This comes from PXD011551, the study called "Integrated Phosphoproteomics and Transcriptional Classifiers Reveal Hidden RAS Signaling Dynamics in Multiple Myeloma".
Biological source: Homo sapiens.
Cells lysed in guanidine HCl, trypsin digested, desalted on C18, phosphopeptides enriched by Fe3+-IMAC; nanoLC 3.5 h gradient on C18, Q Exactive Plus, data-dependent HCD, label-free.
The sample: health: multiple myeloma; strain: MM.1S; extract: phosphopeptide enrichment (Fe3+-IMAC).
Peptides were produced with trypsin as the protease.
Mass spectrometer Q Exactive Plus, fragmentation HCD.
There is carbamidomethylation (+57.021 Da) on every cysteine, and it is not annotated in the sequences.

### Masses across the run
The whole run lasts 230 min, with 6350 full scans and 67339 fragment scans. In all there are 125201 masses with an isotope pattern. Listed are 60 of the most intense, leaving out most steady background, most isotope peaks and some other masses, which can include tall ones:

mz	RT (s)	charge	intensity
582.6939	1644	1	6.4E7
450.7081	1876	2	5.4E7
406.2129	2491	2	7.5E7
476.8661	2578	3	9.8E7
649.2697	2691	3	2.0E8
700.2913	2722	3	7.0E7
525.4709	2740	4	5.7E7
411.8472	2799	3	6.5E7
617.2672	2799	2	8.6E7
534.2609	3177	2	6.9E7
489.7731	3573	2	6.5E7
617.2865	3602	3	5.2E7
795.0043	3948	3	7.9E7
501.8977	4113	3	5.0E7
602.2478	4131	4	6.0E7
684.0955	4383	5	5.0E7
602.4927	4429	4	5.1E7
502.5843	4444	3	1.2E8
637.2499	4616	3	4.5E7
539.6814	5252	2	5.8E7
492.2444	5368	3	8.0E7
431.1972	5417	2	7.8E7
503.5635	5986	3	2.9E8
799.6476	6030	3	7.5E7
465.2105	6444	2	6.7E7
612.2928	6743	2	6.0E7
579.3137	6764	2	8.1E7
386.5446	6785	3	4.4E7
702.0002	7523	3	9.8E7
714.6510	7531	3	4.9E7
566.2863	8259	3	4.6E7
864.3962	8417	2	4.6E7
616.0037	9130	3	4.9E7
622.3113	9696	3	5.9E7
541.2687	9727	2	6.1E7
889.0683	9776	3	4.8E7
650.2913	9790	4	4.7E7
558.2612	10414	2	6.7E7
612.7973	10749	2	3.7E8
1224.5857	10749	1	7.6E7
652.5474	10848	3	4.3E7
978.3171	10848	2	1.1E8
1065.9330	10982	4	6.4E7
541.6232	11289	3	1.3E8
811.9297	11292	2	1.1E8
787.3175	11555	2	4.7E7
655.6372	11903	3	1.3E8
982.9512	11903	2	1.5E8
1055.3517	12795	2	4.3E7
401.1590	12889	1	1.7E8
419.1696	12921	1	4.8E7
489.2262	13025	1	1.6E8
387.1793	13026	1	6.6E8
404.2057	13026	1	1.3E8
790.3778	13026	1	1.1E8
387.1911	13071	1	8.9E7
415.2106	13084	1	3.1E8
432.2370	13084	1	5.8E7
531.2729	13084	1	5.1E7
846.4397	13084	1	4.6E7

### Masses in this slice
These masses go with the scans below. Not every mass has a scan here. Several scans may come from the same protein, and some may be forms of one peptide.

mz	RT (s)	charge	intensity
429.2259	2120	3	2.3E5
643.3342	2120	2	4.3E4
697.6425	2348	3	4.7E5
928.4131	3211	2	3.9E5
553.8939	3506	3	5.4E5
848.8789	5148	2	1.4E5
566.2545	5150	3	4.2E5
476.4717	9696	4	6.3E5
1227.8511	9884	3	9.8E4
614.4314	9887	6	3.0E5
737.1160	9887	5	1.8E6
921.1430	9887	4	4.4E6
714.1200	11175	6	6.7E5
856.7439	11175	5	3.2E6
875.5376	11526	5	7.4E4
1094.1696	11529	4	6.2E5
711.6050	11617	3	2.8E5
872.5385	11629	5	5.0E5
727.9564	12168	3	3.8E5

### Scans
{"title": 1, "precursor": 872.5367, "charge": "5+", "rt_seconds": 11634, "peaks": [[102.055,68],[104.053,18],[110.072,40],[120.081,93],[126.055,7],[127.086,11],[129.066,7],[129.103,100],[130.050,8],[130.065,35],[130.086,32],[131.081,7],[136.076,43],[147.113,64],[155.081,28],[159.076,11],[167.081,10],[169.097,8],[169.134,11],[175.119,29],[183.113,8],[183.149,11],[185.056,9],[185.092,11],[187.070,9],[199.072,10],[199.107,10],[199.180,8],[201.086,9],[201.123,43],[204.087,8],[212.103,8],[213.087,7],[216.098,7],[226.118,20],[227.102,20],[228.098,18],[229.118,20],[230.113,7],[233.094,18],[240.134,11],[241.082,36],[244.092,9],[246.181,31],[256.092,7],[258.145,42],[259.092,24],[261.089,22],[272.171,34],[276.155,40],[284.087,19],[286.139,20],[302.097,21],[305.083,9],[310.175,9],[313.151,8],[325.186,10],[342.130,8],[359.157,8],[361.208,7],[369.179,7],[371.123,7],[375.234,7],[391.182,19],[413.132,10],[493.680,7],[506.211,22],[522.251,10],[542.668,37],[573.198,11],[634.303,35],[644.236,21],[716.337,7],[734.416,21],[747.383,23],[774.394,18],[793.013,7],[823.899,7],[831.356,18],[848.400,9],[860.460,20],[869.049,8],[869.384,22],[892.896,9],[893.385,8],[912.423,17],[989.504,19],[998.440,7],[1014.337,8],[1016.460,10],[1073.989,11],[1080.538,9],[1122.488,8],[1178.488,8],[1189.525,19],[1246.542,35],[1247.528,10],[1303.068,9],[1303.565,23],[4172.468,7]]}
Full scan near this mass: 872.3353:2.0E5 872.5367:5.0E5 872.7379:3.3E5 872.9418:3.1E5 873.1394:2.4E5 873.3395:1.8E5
Peptide candidates:
  MES(+79.97)EGGADDS(+79.97)AEEGDLLDDDDNEDRGDDQLELIKDDEK via the M+1 peak - fairly confident, 90%
Peak annotations: 147.113 -> y1; 276.155 -> y2; 391.182 -> y3; 506.211 -> y4; 634.303 -> y5; 212.103 -> y5+++; 747.383 -> y6; 860.460 -> y7; 989.504 -> y8; 1073.989 -> y18++; 716.337 -> y18+++; 793.013 -> y20+++; 1246.542 -> y21++; 831.356 -> y21+++; 1303.068 -> y22++; 869.049 -> y22+++; 261.089 -> b2; 129.103 -> y1-H2O; 130.086 -> y1-NH3; 258.145 -> y2-H2O; 1122.488 -> y19-H2O++; 573.198 -> b6-H3PO4; 644.236 -> b7-H3PO4; 233.094 -> a2; 244.092 -> int(EGG); 286.139 -> int(GDL); 302.097 -> int(ADD); 359.157 -> int(KDD); 102.055 -> imm E; 104.053 -> imm M; 869.384 -> y22+++ isotope; 1303.565 -> y22++ isotope

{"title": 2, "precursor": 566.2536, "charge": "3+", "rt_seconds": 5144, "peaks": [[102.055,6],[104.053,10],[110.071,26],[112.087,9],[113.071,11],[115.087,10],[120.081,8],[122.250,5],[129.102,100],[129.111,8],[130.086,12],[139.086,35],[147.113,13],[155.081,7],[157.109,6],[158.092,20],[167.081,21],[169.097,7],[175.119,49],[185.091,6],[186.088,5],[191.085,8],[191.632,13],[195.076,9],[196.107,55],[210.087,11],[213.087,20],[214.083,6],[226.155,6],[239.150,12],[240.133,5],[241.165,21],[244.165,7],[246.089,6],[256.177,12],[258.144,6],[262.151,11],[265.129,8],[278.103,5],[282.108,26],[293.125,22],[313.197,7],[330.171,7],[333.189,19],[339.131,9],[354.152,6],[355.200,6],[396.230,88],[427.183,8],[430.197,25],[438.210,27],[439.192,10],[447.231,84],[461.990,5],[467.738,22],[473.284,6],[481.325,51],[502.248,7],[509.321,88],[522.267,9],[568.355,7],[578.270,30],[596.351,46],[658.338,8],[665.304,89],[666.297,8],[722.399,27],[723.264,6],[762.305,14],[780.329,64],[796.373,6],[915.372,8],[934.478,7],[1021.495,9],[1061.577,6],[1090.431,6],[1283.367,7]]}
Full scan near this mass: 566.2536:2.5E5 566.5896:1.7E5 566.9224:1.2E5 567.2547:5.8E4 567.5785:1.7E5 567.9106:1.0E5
Peptide candidates:
  VRGPVSGS(+79.97)PDSMNASR - fairly confident, 95%
Peak annotations: 175.119 -> y1; 262.151 -> y2; 333.189 -> y3; 447.231 -> y4; 578.270 -> y5; 665.304 -> y6; 780.329 -> y7; 439.192 -> y8++; 256.177 -> b2; 313.197 -> b3; 509.321 -> b5; 596.351 -> b6; 157.109 -> y1-H2O; 158.092 -> y1-NH3; 239.150 -> b2-NH3; 120.081 -> b2-NH3++; 722.399 -> b8-H3PO4; 934.478 -> b10-H3PO4; 467.738 -> b10-H3PO4++; 1021.495 -> b11-H3PO4; 481.325 -> a5; 568.355 -> a6; 155.081 -> int(GP); 185.091 -> int(PD-CO); 186.088 -> int(NA); 213.087 -> int(PD); 246.089 -> int(MN); 104.053 -> imm M; 112.087 -> imm R-NH3

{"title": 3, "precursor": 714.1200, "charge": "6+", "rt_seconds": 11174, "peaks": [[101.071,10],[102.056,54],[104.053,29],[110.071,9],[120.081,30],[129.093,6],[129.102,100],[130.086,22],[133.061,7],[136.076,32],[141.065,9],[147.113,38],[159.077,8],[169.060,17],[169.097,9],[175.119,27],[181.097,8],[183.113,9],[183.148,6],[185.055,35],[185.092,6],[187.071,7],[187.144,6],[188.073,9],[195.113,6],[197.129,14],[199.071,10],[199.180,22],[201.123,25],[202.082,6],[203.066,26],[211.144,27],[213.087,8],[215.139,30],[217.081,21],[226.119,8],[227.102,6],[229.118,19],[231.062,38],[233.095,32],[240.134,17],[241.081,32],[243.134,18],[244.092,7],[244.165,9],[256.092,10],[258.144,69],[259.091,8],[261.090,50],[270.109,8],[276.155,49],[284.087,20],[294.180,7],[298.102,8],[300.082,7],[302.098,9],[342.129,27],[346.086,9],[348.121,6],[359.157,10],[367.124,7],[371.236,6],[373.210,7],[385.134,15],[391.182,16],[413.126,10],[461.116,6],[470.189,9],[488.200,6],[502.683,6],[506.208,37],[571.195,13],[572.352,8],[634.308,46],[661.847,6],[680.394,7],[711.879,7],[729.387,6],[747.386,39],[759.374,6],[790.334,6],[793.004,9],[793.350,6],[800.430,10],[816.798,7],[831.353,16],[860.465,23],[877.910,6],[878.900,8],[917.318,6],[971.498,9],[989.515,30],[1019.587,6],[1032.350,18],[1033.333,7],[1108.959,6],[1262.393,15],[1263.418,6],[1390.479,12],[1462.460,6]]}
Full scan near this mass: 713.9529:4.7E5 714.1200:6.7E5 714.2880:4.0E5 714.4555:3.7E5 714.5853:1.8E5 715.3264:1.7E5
Peptide candidates:
  MESEGGADDS(+79.97)AEEGDLLDDDDNEDRGDDQLELIKDDEK via the M+2 peak - tentative, 60%
  MESEGGADDS(+79.97)AEEGDLLDDDDN(+0.98)EDRGDDQLELIKDDEK via the M+1 peak - doubtful, 20%
  MES(+79.97)EGGADDSAEEGDLLDDDDNEDRGDDQLELIKDDEK via the M+2 peak - doubtful, 5%
Peak annotations (best match): 147.113 -> y1; 276.155 -> y2; 391.182 -> y3; 506.208 -> y4; 634.308 -> y5; 747.386 -> y6; 860.465 -> y7; 989.515 -> y8; 759.374 -> y13++; 793.004 -> y20+++; 831.353 -> y21+++; 261.090 -> b2; 348.121 -> b3; 129.102 -> y1-H2O; 130.086 -> y1-NH3; 258.144 -> y2-H2O; 488.200 -> y4-H2O; 729.387 -> y6-H2O; 971.498 -> y8-H2O; 1032.350 -> b11-H3PO4; 233.095 -> a2; 244.092 -> int(EGG); 302.098 -> int(ADD); 346.086 -> int(DDD); 359.157 -> int(KDD); 461.116 -> int(DDDD); 101.071 -> imm Q; 102.056 -> imm E; 104.053 -> imm M

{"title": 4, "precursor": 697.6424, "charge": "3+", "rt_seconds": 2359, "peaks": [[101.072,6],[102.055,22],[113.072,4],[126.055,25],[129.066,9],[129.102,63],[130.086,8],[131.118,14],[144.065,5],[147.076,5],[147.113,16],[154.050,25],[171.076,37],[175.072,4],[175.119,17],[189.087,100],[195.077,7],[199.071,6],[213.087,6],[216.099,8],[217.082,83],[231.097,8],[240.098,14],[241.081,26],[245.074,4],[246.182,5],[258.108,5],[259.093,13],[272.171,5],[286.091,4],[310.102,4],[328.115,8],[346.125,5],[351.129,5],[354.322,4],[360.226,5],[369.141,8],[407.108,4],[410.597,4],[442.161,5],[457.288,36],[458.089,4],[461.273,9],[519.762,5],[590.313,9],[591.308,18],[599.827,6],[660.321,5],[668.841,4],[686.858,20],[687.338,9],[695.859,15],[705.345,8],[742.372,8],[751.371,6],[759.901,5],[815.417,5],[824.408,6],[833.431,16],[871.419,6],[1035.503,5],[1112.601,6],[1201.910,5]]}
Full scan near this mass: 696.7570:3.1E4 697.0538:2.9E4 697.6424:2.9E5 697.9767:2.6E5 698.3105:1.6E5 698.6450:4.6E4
Peptide candidates:
  SEEEQS(+79.97)SSSVKKDETNVK - doubtful, 30%
  SEEEQSS(+79.97)SSVKKDETNVK - doubtful, 25%
  SEEEQSSSS(+79.97)VKKDETNVK - doubtful, 25%
  SEEEQSSS(+79.97)SVKKDETNVK - doubtful, 15%
The site of the modification is ambiguous.
Peak annotations (best match): 147.113 -> y1; 246.182 -> y2; 360.226 -> y3; 461.273 -> y4; 590.313 -> y5; 705.345 -> y6; 833.431 -> y7; 217.082 -> b2; 346.125 -> b3; 129.102 -> y1-H2O; 130.086 -> y1-NH3; 687.338 -> y6-H2O; 815.417 -> y7-H2O; 695.859 -> y13-H3PO4++; 759.901 -> y14-H3PO4++; 824.408 -> y15-H3PO4++; 199.071 -> b2-H2O; 328.115 -> b3-H2O; 189.087 -> a2; 101.072 -> imm Q; 102.055 -> imm E

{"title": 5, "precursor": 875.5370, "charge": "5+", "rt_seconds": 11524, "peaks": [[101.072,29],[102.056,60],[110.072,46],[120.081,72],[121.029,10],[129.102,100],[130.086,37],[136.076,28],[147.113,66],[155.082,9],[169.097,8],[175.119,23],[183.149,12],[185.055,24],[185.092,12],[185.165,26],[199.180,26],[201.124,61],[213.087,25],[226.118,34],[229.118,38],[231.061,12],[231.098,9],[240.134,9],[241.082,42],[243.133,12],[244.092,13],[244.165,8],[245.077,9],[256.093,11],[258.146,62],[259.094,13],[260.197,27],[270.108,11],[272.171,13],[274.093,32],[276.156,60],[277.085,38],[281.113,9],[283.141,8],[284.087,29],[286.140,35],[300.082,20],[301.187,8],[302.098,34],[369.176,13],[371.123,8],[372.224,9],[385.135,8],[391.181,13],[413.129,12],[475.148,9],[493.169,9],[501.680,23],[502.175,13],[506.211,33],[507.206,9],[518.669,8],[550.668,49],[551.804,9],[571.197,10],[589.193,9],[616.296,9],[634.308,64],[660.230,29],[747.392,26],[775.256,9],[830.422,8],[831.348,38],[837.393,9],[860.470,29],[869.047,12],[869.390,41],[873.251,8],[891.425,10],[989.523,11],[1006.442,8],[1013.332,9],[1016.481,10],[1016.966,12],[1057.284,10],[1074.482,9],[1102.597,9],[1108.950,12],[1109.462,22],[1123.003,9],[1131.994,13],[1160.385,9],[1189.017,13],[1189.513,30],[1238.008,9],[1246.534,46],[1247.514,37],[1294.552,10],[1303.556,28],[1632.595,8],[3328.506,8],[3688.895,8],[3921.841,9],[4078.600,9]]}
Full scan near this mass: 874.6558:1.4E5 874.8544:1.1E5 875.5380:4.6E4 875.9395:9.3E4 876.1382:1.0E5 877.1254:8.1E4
Peptide candidates:
  M(+15.99)ES(+79.97)EGGADDS(+79.97)AEEGDLLDDDDNEDRGDDQLELIKDDEK - confident, 99%
Peak annotations: 147.113 -> y1; 276.156 -> y2; 391.181 -> y3; 506.211 -> y4; 634.308 -> y5; 747.392 -> y6; 860.470 -> y7; 989.523 -> y8; 1102.597 -> y9; 551.804 -> y9++; 1016.481 -> y17++; 1189.017 -> y20++; 1246.534 -> y21++; 831.348 -> y21+++; 869.047 -> y22+++; 277.085 -> b2; 873.251 -> b8; 129.102 -> y1-H2O; 130.086 -> y1-NH3; 258.146 -> y2-H2O; 616.296 -> y5-H2O; 1123.003 -> y19-NH3++; 1238.008 -> y21-NH3++; 1294.552 -> y22-NH3++; 213.087 -> b2-CH4SO; 475.148 -> b4-H3PO4; 589.193 -> b6-H3PO4; 660.230 -> b7-H3PO4; 775.256 -> b8-H3PO4; 1057.284 -> b10-H3PO4; 244.092 -> int(EGG); 286.140 -> int(GDL); 302.098 -> int(ADD); 101.072 -> imm Q; 102.056 -> imm E; 1189.513 -> y20++ isotope

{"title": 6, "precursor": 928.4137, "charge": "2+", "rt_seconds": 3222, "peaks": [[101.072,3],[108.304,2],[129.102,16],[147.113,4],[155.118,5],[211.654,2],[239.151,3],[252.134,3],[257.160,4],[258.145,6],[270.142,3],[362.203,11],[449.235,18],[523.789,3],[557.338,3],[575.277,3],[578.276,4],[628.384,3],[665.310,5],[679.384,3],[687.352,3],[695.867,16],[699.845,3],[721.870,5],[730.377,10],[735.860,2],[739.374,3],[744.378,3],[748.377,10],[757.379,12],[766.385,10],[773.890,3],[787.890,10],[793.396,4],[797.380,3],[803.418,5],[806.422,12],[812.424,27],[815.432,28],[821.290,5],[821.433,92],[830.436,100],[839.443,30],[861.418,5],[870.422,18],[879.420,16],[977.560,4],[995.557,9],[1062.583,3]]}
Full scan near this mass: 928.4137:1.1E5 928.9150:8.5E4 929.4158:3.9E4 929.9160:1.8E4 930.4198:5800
Peptide candidates:
  LSSLRAS(+79.97)TS(+79.97)KSESSQK - doubtful, 25%
  LSSLRAS(+79.97)T(+79.97)SKSESSQK - doubtful, 15%
  LSSLRAST(+79.97)S(+79.97)KSESSQK - doubtful, 10%
  LS(+79.97)SLRASTS(+79.97)KSESSQK - doubtful, 10%
The site of the modification is ambiguous.
Peak annotations (best match): 147.113 -> y1; 362.203 -> y3; 449.235 -> y4; 578.276 -> y5; 665.310 -> y6; 793.396 -> y7; 557.338 -> b5; 129.102 -> y1-H2O; 257.160 -> y2-H2O; 258.145 -> y2-NH3; 270.142 -> b3-H2O; 879.420 -> precursor-H3PO4++; 101.072 -> imm Q

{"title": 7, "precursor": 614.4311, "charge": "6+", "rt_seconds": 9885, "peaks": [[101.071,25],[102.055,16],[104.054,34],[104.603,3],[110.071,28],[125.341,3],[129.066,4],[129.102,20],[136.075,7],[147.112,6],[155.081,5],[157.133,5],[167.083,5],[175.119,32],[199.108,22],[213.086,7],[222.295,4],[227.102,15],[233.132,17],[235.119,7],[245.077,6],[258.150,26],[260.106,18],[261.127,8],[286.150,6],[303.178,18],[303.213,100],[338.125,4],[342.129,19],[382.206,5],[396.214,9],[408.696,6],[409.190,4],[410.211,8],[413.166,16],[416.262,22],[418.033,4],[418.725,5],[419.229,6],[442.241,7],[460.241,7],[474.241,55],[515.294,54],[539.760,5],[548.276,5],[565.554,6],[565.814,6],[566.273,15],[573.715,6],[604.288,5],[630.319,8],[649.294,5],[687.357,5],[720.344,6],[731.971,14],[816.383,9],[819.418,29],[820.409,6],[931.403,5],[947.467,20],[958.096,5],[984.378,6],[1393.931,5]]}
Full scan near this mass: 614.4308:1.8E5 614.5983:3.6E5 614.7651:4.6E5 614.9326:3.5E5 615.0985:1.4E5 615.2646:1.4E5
Peptide candidates:
  M(+15.99)LPHAPGVQMQAIPEDAVHEDS(+79.97)GDEDGEDPDKR - fairly confident, 90%
Peak annotations: 175.119 -> y1; 303.213 -> y2; 515.294 -> y4; 258.150 -> y4++; 630.319 -> y5; 816.383 -> y7; 408.696 -> y7++; 931.403 -> y8; 261.127 -> b2; 566.273 -> b5; 720.344 -> b7; 819.418 -> b8; 410.211 -> b8++; 947.467 -> b9; 474.241 -> b9++; 539.760 -> b10++; 233.132 -> a2; 155.081 -> int(PG); 199.108 -> int(PE-CO); 213.086 -> int(DP); 227.102 -> int(PE); 235.119 -> int(PH); 245.077 -> int(ED); 260.106 -> int(QM); 342.129 -> int(PED); 382.206 -> int(PGVQ); 413.166 -> int(PEDA); 649.294 -> int(PEDAVH); 101.071 -> imm Q; 102.055 -> imm E; 104.054 -> imm M; 110.071 -> imm H

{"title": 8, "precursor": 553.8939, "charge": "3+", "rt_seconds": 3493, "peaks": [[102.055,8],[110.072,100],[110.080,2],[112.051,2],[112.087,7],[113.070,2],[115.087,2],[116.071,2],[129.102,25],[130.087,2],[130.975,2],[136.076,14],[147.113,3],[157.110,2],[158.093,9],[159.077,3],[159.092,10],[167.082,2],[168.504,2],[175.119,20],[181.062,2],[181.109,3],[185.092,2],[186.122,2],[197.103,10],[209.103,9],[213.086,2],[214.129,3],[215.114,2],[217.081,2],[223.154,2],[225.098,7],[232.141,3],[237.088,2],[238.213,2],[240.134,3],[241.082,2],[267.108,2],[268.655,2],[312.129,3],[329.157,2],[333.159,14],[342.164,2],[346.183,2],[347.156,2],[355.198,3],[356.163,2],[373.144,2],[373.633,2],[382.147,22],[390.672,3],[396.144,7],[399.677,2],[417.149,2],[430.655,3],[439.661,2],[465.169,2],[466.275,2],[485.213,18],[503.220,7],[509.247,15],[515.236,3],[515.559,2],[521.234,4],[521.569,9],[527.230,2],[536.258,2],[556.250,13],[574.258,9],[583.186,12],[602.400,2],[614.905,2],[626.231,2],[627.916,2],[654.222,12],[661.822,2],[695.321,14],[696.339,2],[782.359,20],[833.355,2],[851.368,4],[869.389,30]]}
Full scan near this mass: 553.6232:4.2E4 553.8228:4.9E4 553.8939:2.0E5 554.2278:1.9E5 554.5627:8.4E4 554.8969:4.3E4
Peptide candidates:
  GRS(+79.97)SDAHSSWYNGR - tentative, 60%
  GRSS(+79.97)DAHSSWYNGR - doubtful, 35%
The site of the modification is ambiguous.
Peak annotations (best match): 175.119 -> y1; 232.141 -> y2; 346.183 -> y3; 509.247 -> y4; 695.321 -> y5; 782.359 -> y6; 869.389 -> y7; 214.129 -> b2; 583.186 -> b5; 654.222 -> b6; 396.144 -> b7++; 439.661 -> b8++; 157.110 -> y1-H2O; 158.093 -> y1-NH3; 215.114 -> y2-NH3; 329.157 -> y3-NH3; 851.368 -> y7-H2O; 197.103 -> b2-NH3; 485.213 -> b5-H3PO4; 556.250 -> b6-H3PO4; 347.156 -> b7-H3PO4++; 390.672 -> b8-H3PO4++; 430.655 -> b8-H2O++; 527.230 -> b10-H3PO4++; 626.231 -> a6; 521.234 -> precursor-H3PO4+++; 181.109 -> int(AH-CO); 209.103 -> int(AH); 225.098 -> int(HS); 312.129 -> int(HSS); 110.072 -> imm H; 112.087 -> imm R-NH3; 136.076 -> imm Y; 159.092 -> imm W

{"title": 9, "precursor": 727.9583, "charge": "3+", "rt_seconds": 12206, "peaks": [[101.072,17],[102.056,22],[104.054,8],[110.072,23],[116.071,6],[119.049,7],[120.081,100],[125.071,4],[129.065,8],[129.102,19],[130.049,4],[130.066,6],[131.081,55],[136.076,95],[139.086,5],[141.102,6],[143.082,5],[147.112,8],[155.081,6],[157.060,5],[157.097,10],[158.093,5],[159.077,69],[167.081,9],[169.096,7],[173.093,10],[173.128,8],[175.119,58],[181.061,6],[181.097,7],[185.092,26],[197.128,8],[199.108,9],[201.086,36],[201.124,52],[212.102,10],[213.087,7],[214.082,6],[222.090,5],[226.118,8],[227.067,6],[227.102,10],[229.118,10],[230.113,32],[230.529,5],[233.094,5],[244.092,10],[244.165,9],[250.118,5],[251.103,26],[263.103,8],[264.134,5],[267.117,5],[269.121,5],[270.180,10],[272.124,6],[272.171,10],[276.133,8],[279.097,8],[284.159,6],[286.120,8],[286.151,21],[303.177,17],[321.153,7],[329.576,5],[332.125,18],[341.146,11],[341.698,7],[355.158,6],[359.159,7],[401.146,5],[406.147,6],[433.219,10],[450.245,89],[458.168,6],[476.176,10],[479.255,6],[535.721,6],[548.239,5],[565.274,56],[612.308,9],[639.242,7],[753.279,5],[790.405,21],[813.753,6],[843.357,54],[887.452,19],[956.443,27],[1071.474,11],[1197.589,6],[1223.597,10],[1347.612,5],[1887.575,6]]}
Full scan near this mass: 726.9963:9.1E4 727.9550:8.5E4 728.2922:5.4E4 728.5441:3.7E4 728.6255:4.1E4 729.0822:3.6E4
Peptide candidates:
  SAAEMYGSS(+79.97)FDLDYDFQR - tentative, 45%
  SAAEMYGS(+79.97)SFDLDYDFQR - tentative, 40%
  SAAEMY(+79.97)GSSFDLDYDFQR - doubtful, 5%
The site of the modification is ambiguous.
Peak annotations (best match): 175.119 -> y1; 303.177 -> y2; 450.245 -> y3; 565.274 -> y4; 843.357 -> y6; 956.443 -> y7; 1071.474 -> y8; 159.077 -> b2; 230.113 -> b3; 359.159 -> b4; 158.093 -> y1-NH3; 286.151 -> y2-NH3; 433.219 -> y3-NH3; 548.239 -> y4-NH3; 212.102 -> b3-H2O; 341.146 -> b4-H2O; 131.081 -> a2; 143.082 -> int(AA); 173.093 -> int(AE-CO); 201.086 -> int(AE); 201.124 -> int(DL-CO); 229.118 -> int(DL); 251.103 -> int(DY-CO); 263.103 -> int(FD); 272.124 -> int(AAE); 276.133 -> int(FQ); 279.097 -> int(DY); 332.125 -> int(AEM); 101.072 -> imm Q; 102.056 -> imm E; 104.054 -> imm M; 120.081 -> imm F; 136.076 -> imm Y

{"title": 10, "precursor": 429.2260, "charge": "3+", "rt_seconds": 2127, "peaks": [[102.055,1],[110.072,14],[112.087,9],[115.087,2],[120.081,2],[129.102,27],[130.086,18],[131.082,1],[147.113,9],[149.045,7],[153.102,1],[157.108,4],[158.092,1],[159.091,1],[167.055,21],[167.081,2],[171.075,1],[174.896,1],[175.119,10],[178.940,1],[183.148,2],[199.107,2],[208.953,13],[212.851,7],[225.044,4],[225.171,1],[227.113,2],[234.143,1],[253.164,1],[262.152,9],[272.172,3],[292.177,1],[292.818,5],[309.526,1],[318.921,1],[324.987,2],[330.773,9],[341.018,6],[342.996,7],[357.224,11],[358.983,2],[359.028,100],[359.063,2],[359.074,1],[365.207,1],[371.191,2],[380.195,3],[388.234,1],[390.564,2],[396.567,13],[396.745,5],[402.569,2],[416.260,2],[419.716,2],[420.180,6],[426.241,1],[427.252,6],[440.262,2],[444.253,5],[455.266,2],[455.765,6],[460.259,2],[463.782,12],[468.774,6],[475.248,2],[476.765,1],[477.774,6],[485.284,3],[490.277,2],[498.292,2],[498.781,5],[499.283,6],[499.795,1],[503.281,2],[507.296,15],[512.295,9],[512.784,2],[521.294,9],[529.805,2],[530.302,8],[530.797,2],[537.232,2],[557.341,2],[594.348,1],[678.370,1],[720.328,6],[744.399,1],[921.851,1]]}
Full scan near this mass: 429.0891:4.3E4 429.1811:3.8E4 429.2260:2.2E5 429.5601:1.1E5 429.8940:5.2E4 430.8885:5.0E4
Peptide candidates:
  RLSSLRAS(+79.97)TSK - fairly confident, 90%
  RLSSLRAST(+79.97)SK - doubtful, 5%
The site of the modification is ambiguous.
Peak annotations (best match): 147.113 -> y1; 234.143 -> y2; 357.224 -> b3; 444.253 -> b4; 557.341 -> b5; 129.102 -> y1-H2O; 130.086 -> y1-NH3; 475.248 -> y5-H3PO4; 253.164 -> b2-NH3; 426.241 -> b4-H2O; 427.252 -> b8-H3PO4++; 477.774 -> b9-H3PO4++; 521.294 -> b10-H3PO4++; 416.260 -> a4; 396.567 -> precursor-H3PO4+++; 112.087 -> imm R-NH3

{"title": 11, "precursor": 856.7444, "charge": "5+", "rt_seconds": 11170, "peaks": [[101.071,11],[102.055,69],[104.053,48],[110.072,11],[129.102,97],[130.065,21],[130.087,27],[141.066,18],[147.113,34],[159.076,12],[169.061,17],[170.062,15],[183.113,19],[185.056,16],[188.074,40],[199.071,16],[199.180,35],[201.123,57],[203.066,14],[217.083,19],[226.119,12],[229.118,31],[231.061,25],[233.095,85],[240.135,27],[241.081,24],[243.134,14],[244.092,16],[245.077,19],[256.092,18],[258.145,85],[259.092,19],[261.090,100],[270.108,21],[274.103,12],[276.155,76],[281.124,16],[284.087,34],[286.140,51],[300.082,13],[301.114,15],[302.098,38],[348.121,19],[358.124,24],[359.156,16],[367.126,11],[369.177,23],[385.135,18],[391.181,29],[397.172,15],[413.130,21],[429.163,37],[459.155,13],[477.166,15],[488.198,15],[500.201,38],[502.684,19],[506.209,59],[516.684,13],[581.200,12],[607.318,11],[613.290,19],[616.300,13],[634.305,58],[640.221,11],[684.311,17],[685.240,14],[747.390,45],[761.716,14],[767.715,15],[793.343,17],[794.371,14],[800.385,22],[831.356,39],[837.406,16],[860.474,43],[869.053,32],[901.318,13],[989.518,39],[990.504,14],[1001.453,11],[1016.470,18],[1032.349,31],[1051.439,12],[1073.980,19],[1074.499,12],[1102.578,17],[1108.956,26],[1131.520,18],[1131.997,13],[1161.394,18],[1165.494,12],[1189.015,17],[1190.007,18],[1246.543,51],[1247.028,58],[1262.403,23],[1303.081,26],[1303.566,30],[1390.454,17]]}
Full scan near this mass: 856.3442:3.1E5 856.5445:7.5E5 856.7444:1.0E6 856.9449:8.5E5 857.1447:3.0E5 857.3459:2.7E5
Peptide candidates:
  MESEGGADDS(+79.97)AEEGDLLDDDDNEDRGDDQLELIKDDEK via the M+2 peak - fairly confident, 95%
Peak annotations: 147.113 -> y1; 276.155 -> y2; 391.181 -> y3; 506.209 -> y4; 634.305 -> y5; 747.390 -> y6; 860.474 -> y7; 989.518 -> y8; 1016.470 -> y17++; 1073.980 -> y18++; 1131.520 -> y19++; 1189.015 -> y20++; 1246.543 -> y21++; 831.356 -> y21+++; 1303.081 -> y22++; 869.053 -> y22+++; 261.090 -> b2; 348.121 -> b3; 477.166 -> b4; 129.102 -> y1-H2O; 130.087 -> y1-NH3; 258.145 -> y2-H2O; 488.198 -> y4-H2O; 616.300 -> y5-H2O; 607.318 -> y10-NH3++; 459.155 -> b4-H2O; 1032.349 -> b11-H3PO4; 1161.394 -> b12-H3PO4; 233.095 -> a2; 199.071 -> int(ES-H2O); 201.123 -> int(DL-CO); 203.066 -> int(DD-CO); 217.083 -> int(ES); 229.118 -> int(DL); 231.061 -> int(DD); 241.081 -> int(EE-H2O); 243.134 -> int(LE); 244.092 -> int(NE); 245.077 -> int(ED); 256.092 -> int(SEG-H2O); 259.092 -> int(EE); 274.103 -> int(SEG); 286.140 -> int(GDL); 301.114 -> int(GGAD); 302.098 -> int(ADD); 359.156 -> int(KDD); 101.071 -> imm Q; 102.055 -> imm E; 104.053 -> imm M

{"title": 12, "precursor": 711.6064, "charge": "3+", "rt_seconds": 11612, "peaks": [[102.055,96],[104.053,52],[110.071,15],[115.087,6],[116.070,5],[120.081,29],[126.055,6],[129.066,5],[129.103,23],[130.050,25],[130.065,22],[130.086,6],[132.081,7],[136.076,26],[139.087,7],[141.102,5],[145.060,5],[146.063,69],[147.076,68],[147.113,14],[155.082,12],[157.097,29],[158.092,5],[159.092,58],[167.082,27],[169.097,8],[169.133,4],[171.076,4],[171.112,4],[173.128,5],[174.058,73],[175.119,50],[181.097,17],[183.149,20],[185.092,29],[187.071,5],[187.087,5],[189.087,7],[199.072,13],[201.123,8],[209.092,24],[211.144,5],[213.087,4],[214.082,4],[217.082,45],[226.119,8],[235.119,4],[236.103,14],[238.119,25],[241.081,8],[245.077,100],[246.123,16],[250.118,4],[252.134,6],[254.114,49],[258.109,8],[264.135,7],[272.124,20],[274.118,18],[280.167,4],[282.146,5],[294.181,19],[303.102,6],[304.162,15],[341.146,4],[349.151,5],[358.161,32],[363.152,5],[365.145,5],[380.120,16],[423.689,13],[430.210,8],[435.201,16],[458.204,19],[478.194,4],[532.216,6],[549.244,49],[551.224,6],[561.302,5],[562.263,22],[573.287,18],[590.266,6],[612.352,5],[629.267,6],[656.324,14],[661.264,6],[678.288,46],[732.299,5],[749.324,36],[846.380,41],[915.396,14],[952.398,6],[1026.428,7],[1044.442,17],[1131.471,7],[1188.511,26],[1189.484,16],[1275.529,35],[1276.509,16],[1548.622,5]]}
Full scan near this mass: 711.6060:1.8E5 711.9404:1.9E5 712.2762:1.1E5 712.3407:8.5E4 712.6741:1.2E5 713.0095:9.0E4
Peptide candidates:
  (+42.01)-MEPSSWSGSES(+79.97)PAENMER - confident, 98%
Peak annotations: 175.119 -> y1; 304.162 -> y2; 435.201 -> y3; 549.244 -> y4; 678.288 -> y5; 749.324 -> y6; 846.380 -> y7; 423.689 -> y7++; 174.058 -> b1; 303.102 -> b2; 158.092 -> y1-NH3; 532.216 -> y4-NH3; 661.264 -> y5-NH3; 732.299 -> y6-NH3; 915.396 -> y8-H3PO4; 458.204 -> y8-H3PO4++; 1044.442 -> y9-H3PO4; 1131.471 -> y10-H3PO4; 1275.529 -> y12-H3PO4; 146.063 -> a1; 254.114 -> int(PSS-H2O); 272.124 -> int(PSS); 102.055 -> imm E; 104.053 -> imm M; 159.092 -> imm W

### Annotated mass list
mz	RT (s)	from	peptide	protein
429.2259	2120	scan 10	RLSSLRAS(+79.97)TSK (site uncertain)	RPS6
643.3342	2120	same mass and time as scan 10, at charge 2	RLSSLRAS(+79.97)TSK (site uncertain)	RPS6
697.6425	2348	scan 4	SEEEQS(+79.97)SSSVKKDETNVK (site uncertain)	HNRNPC
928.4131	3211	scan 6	LSSLRAS(+79.97)TS(+79.97)KSESSQK (only a guess)	RPS6, if the peptide is right
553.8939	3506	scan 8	GRS(+79.97)SDAHSSWYNGR (site uncertain)	RBMX2
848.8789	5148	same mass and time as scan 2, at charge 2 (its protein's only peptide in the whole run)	VRGPVSGS(+79.97)PDSMNASR	IKBKB (rests on one peptide)
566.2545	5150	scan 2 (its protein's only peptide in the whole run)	VRGPVSGS(+79.97)PDSMNASR	IKBKB (rests on one peptide)
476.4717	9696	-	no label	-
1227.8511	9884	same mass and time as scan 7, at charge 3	M(+15.99)LPHAPGVQMQAIPEDAVHEDS(+79.97)GDEDGEDPDKR	HDAC2
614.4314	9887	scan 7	M(+15.99)LPHAPGVQMQAIPEDAVHEDS(+79.97)GDEDGEDPDKR	HDAC2
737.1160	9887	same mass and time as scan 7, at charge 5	M(+15.99)LPHAPGVQMQAIPEDAVHEDS(+79.97)GDEDGEDPDKR	HDAC2
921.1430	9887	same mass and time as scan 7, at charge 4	M(+15.99)LPHAPGVQMQAIPEDAVHEDS(+79.97)GDEDGEDPDKR	HDAC2
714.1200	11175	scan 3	MESEGGADDS(+79.97)AEEGDLLDDDDNEDRGDDQLELIKDDEK via the M+2 peak (modification uncertain)	HNRNPC
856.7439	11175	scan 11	MESEGGADDS(+79.97)AEEGDLLDDDDNEDRGDDQLELIKDDEK via the M+2 peak	HNRNPC
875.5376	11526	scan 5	M(+15.99)ES(+79.97)EGGADDS(+79.97)AEEGDLLDDDDNEDRGDDQLELIKDDEK	HNRNPC
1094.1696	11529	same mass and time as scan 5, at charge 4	M(+15.99)ES(+79.97)EGGADDS(+79.97)AEEGDLLDDDDNEDRGDDQLELIKDDEK	HNRNPC
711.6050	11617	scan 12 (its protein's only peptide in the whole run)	(+42.01)-MEPSSWSGSES(+79.97)PAENMER	TEAD1 (rests on one peptide)
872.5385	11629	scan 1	MES(+79.97)EGGADDS(+79.97)AEEGDLLDDDDNEDRGDDQLELIKDDEK via the M+1 peak	HNRNPC
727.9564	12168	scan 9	SAAEMYGSS(+79.97)FDLDYDFQR (site uncertain)	a variant or close relative of HNRNPC

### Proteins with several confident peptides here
- Scans 1, 3, 4, 5, 9 and 11: 3 peptides of Heterogeneous nuclear ribonucleoproteins C1/C2 (HNRNPC, P07910) or of its close relatives.